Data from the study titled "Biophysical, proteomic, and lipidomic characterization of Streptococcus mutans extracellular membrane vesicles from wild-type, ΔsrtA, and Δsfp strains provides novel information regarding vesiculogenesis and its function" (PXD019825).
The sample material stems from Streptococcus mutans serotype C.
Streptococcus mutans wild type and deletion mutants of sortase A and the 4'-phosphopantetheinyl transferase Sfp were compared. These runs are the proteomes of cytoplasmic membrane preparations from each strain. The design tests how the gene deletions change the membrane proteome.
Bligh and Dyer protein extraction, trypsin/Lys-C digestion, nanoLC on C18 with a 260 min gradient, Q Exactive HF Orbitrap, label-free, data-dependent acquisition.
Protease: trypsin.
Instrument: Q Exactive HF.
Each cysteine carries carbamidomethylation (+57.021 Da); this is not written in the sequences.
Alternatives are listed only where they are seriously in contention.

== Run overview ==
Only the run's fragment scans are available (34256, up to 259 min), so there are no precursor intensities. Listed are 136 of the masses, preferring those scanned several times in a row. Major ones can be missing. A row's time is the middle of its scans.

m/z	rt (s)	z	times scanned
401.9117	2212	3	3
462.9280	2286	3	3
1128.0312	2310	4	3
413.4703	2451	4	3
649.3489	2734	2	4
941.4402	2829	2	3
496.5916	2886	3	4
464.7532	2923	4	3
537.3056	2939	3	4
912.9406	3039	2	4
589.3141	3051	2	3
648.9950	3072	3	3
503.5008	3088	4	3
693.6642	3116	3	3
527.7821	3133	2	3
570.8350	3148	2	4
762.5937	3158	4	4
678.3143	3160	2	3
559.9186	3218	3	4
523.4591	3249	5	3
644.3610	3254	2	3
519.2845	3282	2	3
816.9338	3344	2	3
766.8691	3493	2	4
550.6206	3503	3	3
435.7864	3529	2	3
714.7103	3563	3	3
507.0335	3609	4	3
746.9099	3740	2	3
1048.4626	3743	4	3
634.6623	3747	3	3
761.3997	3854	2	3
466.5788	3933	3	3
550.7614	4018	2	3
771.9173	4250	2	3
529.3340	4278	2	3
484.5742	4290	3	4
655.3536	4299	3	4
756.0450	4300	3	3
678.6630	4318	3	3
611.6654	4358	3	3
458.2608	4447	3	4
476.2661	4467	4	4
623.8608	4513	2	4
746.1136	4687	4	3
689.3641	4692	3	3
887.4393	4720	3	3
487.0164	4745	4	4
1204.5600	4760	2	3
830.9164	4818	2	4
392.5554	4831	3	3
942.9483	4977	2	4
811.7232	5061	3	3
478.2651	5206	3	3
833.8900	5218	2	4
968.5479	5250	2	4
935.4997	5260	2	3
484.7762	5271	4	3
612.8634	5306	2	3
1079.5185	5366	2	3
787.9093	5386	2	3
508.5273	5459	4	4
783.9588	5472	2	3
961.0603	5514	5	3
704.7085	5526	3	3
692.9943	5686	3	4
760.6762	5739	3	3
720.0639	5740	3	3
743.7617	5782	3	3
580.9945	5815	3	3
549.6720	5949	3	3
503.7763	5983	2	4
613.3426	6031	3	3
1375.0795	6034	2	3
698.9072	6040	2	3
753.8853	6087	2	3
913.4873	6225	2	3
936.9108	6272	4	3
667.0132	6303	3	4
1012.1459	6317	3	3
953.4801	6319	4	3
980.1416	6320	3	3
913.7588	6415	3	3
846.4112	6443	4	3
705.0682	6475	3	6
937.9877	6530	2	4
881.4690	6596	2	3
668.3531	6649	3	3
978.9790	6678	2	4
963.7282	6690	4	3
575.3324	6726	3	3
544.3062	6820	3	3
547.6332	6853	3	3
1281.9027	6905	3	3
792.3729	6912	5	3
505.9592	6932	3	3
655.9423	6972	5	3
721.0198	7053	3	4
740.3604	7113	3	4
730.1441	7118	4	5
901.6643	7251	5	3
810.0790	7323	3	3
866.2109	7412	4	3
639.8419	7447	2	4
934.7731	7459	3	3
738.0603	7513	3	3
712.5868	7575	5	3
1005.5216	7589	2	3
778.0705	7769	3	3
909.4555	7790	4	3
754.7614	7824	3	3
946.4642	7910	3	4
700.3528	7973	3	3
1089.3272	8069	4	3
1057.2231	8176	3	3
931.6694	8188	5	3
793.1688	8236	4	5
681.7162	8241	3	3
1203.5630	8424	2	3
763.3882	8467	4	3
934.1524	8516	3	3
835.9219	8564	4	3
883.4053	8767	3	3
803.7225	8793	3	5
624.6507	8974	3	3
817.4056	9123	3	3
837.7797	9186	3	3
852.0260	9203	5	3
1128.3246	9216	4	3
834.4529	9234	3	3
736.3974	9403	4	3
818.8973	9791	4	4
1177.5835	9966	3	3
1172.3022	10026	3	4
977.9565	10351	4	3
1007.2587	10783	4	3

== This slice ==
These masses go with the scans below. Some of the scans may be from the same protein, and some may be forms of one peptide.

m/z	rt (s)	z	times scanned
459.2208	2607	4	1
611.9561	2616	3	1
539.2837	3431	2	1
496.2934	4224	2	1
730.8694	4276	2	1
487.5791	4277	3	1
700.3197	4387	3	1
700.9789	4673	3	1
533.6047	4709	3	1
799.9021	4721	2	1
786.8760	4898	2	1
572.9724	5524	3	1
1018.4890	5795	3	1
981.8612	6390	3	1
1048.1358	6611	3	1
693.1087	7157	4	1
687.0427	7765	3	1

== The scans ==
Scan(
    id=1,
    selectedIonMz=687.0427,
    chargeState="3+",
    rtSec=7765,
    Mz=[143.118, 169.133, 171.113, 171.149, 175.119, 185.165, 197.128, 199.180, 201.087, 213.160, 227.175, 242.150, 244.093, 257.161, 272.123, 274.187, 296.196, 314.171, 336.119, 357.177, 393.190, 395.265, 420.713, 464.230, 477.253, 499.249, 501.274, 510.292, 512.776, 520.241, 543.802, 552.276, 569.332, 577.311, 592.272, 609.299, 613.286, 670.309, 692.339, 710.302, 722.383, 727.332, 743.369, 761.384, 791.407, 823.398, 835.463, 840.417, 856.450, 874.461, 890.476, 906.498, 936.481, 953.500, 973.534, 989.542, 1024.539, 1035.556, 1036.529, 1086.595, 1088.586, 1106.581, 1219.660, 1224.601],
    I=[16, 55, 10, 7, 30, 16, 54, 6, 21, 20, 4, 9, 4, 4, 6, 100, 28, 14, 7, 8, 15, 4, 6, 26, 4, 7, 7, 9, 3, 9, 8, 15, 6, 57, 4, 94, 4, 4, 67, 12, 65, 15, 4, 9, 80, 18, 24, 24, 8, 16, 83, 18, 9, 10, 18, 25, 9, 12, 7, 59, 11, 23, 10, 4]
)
Possible peptides:
* VILQDFTGVPVVVDLASMR (prob. 0.90)
Peak assignments: y1 (175.119) | a2 (185.165) | b2 (213.160) | internal VPV (296.196) | internal VVD (314.171) | internal LQD (357.177) | y3 (393.190) | internal VPVV (395.265) | y4 (464.230) | internal PVVVD (510.292) | y10 2+ (543.802) | b5 (569.332) | y5 (577.311) | y6 (692.339) | y7 (791.407) | b8-H2O (856.450) | b8 (874.461) | y8 (890.476) | b9 (973.534) | y9 (989.542) | y10 (1086.595)
Apparently also in the isolation window: AVDNVNNIIAEALIGYDVR (3+), giving b2 (171.113) | y2 (274.187) | b5 (499.249) | y4 (552.276) | y5 (609.299) | y6 (722.383) | b7 (727.332) | y7 (835.463) | b8 (840.417) | y8 (906.498) | b9 (953.500) | b10 (1024.539) | y10 (1106.581) | y11 (1219.660)

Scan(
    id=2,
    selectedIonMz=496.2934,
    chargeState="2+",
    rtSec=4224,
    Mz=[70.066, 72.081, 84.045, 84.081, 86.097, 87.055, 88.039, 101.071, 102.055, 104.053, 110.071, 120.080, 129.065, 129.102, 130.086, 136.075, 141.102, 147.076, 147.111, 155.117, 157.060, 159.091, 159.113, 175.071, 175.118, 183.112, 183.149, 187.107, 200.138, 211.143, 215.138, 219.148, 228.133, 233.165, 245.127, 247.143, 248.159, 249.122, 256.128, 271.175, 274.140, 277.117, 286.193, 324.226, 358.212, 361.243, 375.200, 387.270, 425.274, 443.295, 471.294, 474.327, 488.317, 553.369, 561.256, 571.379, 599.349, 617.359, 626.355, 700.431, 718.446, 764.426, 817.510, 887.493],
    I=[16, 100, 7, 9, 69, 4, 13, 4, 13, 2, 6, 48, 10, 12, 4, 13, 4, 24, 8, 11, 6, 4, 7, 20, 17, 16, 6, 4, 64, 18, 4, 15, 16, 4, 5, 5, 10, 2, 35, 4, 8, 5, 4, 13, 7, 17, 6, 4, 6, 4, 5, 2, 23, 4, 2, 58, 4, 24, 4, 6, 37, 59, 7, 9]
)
Possible peptides:
* SSVFPLLTK (prob. 0.99)
Peak assignments: immonium P (70.066) | immonium V (72.081) | immonium K-NH3 (84.081) | immonium L/I (86.097) | immonium F (120.080) | y1-H2O (129.102) | y1-NH3 (130.086) | a2 (147.076) | y1 (147.111) | b2-H2O (157.060) | internal SV-CO (159.113) | b2 (175.071) | internal PL-CO (183.149) | internal SV (187.107) | internal PL (211.143) | internal LT (215.138) | internal VF-CO (219.148) | internal FP (245.127) | internal VF (247.143) | y2 (248.159) | b3-H2O (256.128) | b3 (274.140) | y5 2+ (286.193) | internal PLL (324.226) | internal FPL (358.212) | y3 (361.243) | internal PLLT (425.274) | internal FPLL (471.294) | y4 (474.327) | y5-H2O (553.369) | y5 (571.379) | y6-H2O (700.431) | y6 (718.446) | y7 (817.510)
Apparently also in the isolation window: NLFETVIR (2+), giving y1 (175.118) | b2 (228.133) | b3 (375.200) | y3 (387.270) | y4 (488.317) | y5 (617.359) | y6 (764.426)

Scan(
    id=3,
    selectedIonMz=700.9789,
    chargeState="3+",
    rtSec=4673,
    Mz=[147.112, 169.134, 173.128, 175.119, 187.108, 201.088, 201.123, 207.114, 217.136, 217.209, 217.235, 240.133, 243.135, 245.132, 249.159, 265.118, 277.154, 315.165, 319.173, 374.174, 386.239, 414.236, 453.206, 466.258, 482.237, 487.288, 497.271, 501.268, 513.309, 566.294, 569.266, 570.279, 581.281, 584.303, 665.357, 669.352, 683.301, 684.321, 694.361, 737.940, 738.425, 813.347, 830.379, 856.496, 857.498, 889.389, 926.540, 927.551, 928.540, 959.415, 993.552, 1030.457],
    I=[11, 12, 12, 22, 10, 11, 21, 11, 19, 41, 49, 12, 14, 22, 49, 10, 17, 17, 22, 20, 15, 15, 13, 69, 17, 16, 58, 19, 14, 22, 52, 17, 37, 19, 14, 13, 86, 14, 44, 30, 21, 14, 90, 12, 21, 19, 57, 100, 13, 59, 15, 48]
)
Possible peptides:
* YLEEN(deam)GVTYAEFNSYGSR isolated at M+1 (prob. 0.90)
Peak assignments: y1 (175.119) | a2 (249.159) | b2 (277.154) | y3 (319.173) | y4 (482.237) | y5 (569.266) | y6 (683.301) | y7-NH3 (813.347) | y7 (830.379) | b8-H2O (889.389) | y8 (959.415) | y9 (1030.457)

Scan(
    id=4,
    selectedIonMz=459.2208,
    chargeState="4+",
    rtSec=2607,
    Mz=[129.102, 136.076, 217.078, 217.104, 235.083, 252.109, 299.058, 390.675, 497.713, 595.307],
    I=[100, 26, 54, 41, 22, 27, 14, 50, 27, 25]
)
Possible peptides:
* NHLYHDMTNLPSYTK (prob. 0.60)
Peak assignments: y1-H2O (129.102) | immonium Y (136.076) | b2-NH3 (235.083) | b2 (252.109) | b6 2+ (390.675) | b8-H2O 2+ (497.713) | y5 (595.307)

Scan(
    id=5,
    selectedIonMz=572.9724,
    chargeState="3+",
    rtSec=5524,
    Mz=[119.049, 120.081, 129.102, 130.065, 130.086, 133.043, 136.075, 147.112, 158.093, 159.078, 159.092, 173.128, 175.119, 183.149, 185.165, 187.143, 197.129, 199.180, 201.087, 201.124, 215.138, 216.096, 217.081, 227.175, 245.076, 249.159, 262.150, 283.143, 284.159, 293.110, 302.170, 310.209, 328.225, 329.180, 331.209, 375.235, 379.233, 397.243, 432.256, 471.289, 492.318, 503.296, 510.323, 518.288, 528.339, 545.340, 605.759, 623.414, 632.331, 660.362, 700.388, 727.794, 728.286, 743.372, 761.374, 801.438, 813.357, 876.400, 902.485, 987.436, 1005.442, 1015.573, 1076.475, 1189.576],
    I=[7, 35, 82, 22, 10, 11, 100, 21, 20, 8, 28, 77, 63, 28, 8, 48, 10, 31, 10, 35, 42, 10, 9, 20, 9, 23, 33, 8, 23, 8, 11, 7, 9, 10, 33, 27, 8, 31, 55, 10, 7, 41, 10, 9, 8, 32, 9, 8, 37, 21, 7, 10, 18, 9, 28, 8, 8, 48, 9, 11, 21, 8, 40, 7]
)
Possible peptides:
* SLTILLAEDEEQLSR (prob. 0.99)
Peak assignments: y1-NH3 (158.093) | a2 (173.128) | y1 (175.119) | internal LT-CO (187.143) | internal LT-H2O (197.129) | internal IL-CO (199.180) | internal AE (201.087) | b2 (201.124) | internal LT (215.138) | internal ED-CO (217.081) | internal IL (227.175) | internal ED (245.076) | y2 (262.150) | b3-H2O (284.159) | b3 (302.170) | internal QLS (329.180) | y3 (375.235) | b4-H2O (397.243) | y4 (503.296) | b5-H2O (510.323) | b5 (528.339) | b6-H2O (623.414) | y5 (632.331) | y6-H2O (743.372) | y6 (761.374) | y7 (876.400) | y8-H2O (987.436) | y8 (1005.442) | y9 (1076.475) | y10 (1189.576)

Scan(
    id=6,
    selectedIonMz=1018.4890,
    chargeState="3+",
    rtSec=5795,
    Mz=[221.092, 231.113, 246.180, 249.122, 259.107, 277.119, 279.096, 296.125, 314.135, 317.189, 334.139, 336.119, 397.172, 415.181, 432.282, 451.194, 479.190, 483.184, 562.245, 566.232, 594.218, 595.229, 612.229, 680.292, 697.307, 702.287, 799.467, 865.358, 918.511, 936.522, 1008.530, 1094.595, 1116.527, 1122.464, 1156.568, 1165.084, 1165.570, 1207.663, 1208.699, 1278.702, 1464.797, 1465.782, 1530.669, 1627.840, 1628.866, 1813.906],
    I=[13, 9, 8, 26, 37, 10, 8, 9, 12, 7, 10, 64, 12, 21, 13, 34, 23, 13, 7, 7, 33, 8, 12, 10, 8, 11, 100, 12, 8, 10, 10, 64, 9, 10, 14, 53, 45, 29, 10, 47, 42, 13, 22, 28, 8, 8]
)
Possible peptides:
* EFGYDIPSETTGEYWAISAHPNGVSVVK (prob. 0.99)
Peak assignments: internal GY (221.092) | y2 (246.180) | a2 (249.122) | b2-H2O (259.107) | b2 (277.119) | internal YD (279.096) | internal PSE-H2O (296.125) | internal PSE (314.135) | b3 (334.139) | internal GYD (336.119) | internal PSET (415.181) | y4 (432.282) | b4-H2O (479.190) | internal FGYD (483.184) | b5-H2O (594.218) | b5 (612.229) | y8 (799.467) | y9-H2O (918.511) | y9 (936.522) | y19 2+ (1008.530) | y11 (1094.595) | y22-NH3 2+ (1156.568) | y22 2+ (1165.084) | y12 (1207.663) | y13 (1278.702) | y14 (1464.797) | y15 (1627.840) | y17 (1813.906)

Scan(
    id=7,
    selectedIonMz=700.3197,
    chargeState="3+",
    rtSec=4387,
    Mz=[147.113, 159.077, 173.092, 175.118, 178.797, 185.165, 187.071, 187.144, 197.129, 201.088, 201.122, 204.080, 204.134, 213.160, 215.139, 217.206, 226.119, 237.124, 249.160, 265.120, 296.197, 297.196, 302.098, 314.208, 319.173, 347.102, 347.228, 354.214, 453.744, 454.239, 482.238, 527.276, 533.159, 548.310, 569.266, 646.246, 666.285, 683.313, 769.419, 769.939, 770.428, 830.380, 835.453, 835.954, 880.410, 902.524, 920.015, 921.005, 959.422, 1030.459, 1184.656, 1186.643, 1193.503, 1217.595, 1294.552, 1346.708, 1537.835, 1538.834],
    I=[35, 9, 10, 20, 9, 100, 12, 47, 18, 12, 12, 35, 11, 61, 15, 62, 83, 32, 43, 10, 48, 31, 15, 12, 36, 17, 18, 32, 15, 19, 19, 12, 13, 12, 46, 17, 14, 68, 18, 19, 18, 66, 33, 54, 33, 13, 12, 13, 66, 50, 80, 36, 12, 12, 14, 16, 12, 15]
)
Possible peptides:
* YLEENGVTYAEFNSYGSR (prob. 0.99)
Peak assignments: y1 (175.118) | a2 (249.160) | y3 (319.173) | y4 (482.238) | y5 (569.266) | y6-NH3 (666.285) | y6 (683.313) | y7 (830.380) | y8 (959.422) | y9 (1030.459) | y10 (1193.503) | y11 (1294.552)

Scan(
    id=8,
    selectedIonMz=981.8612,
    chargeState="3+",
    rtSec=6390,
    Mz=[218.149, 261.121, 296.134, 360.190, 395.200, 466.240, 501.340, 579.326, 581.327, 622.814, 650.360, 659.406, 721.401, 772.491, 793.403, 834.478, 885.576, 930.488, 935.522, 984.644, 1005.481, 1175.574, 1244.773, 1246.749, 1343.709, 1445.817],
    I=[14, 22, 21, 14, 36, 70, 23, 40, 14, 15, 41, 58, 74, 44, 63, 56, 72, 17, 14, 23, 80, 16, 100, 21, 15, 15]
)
Possible peptides:
* TGHVAIAAITSCTNTSNPYVLLSAGLLAK (prob. 0.99)
Peak assignments: y2 (218.149) | internal PY (261.121) | b3 (296.134) | internal PYV (360.190) | b4 (395.200) | b5 (466.240) | y5 (501.340) | b6 (579.326) | b7 (650.360) | y7 (659.406) | b8 (721.401) | y8 (772.491) | b9 (834.478) | y9 (885.576) | b10 (935.522) | y10 (984.644) | y12 (1244.773) | y14 (1445.817)

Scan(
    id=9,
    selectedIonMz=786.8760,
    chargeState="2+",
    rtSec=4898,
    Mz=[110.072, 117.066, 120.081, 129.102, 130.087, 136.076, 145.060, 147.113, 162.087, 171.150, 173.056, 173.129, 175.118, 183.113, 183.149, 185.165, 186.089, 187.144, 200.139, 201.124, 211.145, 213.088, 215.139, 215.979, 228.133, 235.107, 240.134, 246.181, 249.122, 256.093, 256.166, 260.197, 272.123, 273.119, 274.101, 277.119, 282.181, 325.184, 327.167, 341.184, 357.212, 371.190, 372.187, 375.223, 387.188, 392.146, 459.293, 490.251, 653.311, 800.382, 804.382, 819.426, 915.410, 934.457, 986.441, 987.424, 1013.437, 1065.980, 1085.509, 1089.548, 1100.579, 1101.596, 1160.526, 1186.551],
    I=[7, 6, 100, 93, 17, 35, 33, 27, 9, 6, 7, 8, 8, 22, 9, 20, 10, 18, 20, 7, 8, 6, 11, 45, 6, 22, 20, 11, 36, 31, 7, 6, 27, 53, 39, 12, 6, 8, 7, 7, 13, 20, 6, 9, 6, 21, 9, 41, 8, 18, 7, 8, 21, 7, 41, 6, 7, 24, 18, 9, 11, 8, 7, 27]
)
Possible peptides: no peptide assigned

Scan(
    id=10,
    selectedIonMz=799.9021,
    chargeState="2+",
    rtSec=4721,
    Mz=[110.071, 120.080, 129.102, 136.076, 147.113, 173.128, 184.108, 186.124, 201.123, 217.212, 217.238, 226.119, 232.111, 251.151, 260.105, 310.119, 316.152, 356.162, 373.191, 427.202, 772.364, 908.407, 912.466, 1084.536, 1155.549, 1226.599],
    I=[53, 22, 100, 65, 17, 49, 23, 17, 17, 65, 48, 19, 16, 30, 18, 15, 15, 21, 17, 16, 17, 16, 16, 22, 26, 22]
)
Possible peptides:
* QMIAAGDWDHLLTK (prob. 0.90)
Peak assignments: immonium H (110.071) | y1-H2O (129.102) | y1 (147.113) | a2 (232.111) | b2 (260.105) | b3-NH3 (356.162) | b3 (373.191) | b4-NH3 (427.202) | y9 (1084.536) | y11 (1226.599)

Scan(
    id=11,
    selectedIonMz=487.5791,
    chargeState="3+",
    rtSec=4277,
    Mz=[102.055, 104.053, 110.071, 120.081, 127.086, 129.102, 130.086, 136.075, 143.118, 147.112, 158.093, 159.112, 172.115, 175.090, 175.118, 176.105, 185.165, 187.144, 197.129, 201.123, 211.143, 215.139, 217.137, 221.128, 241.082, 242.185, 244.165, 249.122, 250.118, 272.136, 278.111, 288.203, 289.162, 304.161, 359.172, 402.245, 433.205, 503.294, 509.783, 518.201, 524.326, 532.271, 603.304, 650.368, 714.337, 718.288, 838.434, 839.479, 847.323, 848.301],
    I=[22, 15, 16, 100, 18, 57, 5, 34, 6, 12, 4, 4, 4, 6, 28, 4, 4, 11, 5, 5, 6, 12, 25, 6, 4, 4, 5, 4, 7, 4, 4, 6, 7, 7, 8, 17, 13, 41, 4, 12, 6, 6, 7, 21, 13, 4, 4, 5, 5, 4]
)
Possible peptides:
* MINYTSTFTLNR (prob. 0.99)
Peak assignments: immonium M (104.053) | immonium F (120.081) | immonium Y (136.075) | y1-NH3 (158.093) | y1 (175.118) | internal TL-CO (187.144) | internal TL-H2O (197.129) | internal TL (215.139) | a2 (217.137) | internal TF-CO (221.128) | internal TF (249.122) | internal NY-CO (250.118) | y2-NH3 (272.136) | internal NY (278.111) | y2 (289.162) | b3 (359.172) | y3 (402.245) | y4 (503.294) | y5 (650.368) | y7 (838.434)

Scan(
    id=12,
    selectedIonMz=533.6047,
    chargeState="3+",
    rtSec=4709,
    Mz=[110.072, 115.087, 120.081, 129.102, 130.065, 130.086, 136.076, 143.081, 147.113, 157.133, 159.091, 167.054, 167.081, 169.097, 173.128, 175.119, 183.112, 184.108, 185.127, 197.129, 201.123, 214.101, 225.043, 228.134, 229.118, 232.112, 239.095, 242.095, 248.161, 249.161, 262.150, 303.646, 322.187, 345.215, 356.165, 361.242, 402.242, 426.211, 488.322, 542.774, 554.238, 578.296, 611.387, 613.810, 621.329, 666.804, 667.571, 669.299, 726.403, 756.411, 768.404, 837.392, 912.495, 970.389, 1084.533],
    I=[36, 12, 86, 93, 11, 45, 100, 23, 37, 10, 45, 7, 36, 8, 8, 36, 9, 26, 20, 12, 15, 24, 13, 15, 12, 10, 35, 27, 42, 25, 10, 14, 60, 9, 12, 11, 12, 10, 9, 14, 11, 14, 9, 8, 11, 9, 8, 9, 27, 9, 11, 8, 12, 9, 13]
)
Possible peptides:
* QMIAAGDWDHLLTK (prob. 0.99)
Peak assignments: immonium H (110.072) | y1-H2O (129.102) | y1-NH3 (130.086) | y1 (147.113) | immonium W (159.091) | a2 (232.112) | b2-H2O (242.095) | y2 (248.161) | b3-NH3 (356.165) | y3 (361.242) | b4-H2O (426.211) | y9 2+ (542.774) | b10-H2O 2+ (554.238) | y10 2+ (578.296) | y5 (611.387) | y11 2+ (613.810) | b7-H2O (669.299) | y6 (726.403) | y7 (912.495) | y9 (1084.533)

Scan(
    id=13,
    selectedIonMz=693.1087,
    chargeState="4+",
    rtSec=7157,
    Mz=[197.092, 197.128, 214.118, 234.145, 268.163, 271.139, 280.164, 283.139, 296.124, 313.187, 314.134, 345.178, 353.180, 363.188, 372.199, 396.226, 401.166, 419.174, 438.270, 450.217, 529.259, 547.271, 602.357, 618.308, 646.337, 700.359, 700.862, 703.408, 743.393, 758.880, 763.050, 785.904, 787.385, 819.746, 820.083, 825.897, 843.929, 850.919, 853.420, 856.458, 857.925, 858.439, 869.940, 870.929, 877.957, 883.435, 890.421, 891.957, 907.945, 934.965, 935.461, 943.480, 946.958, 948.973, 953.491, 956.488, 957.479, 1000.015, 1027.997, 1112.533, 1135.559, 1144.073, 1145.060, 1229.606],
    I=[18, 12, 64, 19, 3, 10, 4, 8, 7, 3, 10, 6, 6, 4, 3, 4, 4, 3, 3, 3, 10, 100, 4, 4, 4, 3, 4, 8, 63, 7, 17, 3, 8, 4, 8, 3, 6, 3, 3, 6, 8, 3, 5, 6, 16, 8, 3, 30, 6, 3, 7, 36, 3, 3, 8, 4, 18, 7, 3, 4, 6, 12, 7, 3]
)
Possible peptides: unidentified

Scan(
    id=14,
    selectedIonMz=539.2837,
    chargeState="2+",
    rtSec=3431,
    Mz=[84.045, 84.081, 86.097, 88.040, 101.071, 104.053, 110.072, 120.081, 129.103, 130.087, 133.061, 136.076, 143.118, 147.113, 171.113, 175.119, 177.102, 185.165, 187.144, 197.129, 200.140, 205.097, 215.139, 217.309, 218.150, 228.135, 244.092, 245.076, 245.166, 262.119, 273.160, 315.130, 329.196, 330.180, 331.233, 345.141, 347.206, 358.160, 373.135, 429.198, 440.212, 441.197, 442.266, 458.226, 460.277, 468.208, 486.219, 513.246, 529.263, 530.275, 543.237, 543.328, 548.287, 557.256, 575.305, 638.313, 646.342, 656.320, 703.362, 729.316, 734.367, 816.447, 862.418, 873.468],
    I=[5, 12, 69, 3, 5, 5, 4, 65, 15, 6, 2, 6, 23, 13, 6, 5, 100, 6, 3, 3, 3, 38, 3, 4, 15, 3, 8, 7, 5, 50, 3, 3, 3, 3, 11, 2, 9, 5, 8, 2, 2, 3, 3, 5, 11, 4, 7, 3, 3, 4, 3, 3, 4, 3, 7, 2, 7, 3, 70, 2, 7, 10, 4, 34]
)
Possible peptides:
* GFGLGADELAK (prob. 0.99)
Peak assignments: immonium E-H2O (84.045) | immonium K-NH3 (84.081) | immonium L/I (86.097) | immonium D (88.040) | immonium F (120.081) | y1-H2O (129.103) | y1-NH3 (130.087) | internal GL-CO (143.118) | y1 (147.113) | internal GL (171.113) | a2 (177.102) | y2-H2O (200.140) | b2 (205.097) | y2 (218.150) | internal GLG (228.135) | internal GAD (244.092) | internal DE (245.076) | b3 (262.119) | y3 (331.233) | internal DEL (358.160) | internal GADE (373.135) | internal ADEL (429.198) | y4-H2O (442.266) | y4 (460.277) | precursor-H2O 2+ (530.275) | y5 (575.305) | y6 (646.342) | y7 (703.362) | b8-H2O (729.316) | y8 (816.447) | y9 (873.468)

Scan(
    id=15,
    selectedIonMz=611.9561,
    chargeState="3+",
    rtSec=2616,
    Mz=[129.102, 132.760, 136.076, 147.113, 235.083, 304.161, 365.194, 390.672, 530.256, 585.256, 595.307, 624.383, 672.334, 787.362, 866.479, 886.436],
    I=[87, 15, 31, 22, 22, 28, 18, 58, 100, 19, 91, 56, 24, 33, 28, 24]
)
Possible peptides:
* NHLYHDMTNLPSYTK (prob. 0.90)
Peak assignments: y1-H2O (129.102) | immonium Y (136.076) | y1 (147.113) | b2-NH3 (235.083) | b3 (365.194) | b6 2+ (390.672) | y5 (595.307)

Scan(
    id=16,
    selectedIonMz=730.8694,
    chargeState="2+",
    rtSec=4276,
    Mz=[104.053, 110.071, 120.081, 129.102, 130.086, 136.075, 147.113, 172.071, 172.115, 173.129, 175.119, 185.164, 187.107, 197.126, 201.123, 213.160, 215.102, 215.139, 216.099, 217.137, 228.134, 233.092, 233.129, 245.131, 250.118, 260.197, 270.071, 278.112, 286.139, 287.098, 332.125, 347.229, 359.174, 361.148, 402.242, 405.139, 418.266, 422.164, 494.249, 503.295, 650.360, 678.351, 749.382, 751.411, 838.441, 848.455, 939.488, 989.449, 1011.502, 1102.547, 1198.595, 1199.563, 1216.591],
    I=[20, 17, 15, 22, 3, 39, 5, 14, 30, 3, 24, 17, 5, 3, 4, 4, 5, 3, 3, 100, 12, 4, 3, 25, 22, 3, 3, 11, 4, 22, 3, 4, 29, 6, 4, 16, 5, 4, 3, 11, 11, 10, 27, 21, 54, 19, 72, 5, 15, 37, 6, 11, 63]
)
Same neutral mass as scan 11, at another charge and at about the same time. Shared peaks include that scan's b3, y1, y3, y4, y5 and y7.
Possible peptides:
* MINYTSTFTLNR (prob. 0.90)
Peak assignments: immonium M (104.053) | immonium F (120.081) | immonium Y (136.075) | y1 (175.119) | internal TL-H2O (197.126) | internal TL (215.139) | a2 (217.137) | internal IN (228.134) | b2 (245.131) | internal NY-CO (250.118) | internal NY (278.112) | b3 (359.174) | y3 (402.242) | y4 (503.295) | y5 (650.360) | y6 (751.411) | y7 (838.441) | y8 (939.488) | y9 (1102.547) | y10-NH3 (1199.563) | y10 (1216.591)

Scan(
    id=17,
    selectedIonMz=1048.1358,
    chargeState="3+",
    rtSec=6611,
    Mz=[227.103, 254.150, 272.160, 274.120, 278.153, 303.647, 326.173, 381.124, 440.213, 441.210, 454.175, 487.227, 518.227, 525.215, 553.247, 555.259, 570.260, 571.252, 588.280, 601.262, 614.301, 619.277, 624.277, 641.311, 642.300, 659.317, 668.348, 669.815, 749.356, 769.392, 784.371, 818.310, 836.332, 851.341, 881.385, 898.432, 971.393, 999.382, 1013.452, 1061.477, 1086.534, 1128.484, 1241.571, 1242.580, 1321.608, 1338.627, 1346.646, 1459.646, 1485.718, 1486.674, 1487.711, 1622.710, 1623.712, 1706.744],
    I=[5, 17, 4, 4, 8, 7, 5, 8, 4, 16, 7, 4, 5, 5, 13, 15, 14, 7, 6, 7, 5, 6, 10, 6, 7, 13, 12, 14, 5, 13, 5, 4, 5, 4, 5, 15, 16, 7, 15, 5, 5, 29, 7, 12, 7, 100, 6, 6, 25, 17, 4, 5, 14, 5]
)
Possible peptides:
* ATVANMAPEYGATCGYFPIDDETLNYMK (prob. 0.99)
Peak assignments: internal PE (227.103) | b3-H2O (254.150) | b3 (272.160) | y2 (278.153) | internal PID (326.173) | internal CGY (381.124) | b5-NH3 (440.213) | internal PEYGA (518.227) | y4 (555.259) | b6-NH3 (571.252) | b6 (588.280) | b7-H2O (641.311) | b7 (659.317) | y5 (668.348) | y11 2+ (669.815) | y6 (769.392) | y7 (898.432) | y8 (1013.452) | y9 (1128.484) | y10 (1241.571) | y11 (1338.627)

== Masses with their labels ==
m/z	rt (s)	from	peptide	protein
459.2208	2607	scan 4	NHLYHDMTNLPSYTK (uncertain)	acn, if the peptide is right
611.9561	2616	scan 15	NHLYHDMTNLPSYTK	acn
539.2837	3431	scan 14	GFGLGADELAK	acn
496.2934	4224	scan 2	SSVFPLLTK	pmi
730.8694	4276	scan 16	MINYTSTFTLNR	acn
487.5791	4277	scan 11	MINYTSTFTLNR	acn
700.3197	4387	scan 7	YLEENGVTYAEFNSYGSR	acn
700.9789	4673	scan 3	YLEEN(deam)GVTYAEFNSYGSR isolated at M+1	acn
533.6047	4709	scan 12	QMIAAGDWDHLLTK	pmi
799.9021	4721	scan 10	QMIAAGDWDHLLTK	pmi
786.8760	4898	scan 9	not assigned	-
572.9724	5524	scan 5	SLTILLAEDEEQLSR	Response regulator transcription factor (A0AAX1K4X9)
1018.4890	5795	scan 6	EFGYDIPSETTGEYWAISAHPNGVSVVK	pmi
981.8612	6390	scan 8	TGHVAIAAITSCTNTSNPYVLLSAGLLAK	acn
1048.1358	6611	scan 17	ATVANMAPEYGATCGYFPIDDETLNYMK	acn
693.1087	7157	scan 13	not assigned	-
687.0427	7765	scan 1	VILQDFTGVPVVVDLASMR	acn

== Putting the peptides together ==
- Scans 1, 3, 7, 8, 11, 14, 15, 16 and 17: 7 peptides of Aconitate hydratase A (acn, Q59938). These scans cover residues 1-12, 81-99, 292-319, 338-352, 396-406, 422-450 and 690-707 of its 888 residues. Scan 4 may belong here too.
- Scans 2, 6, 10 and 12: 3 peptides of Mannose-6-phosphate isomerase (pmi, Q59935). These scans cover residues 24-51, 76-84 and 141-154 of its 316 residues.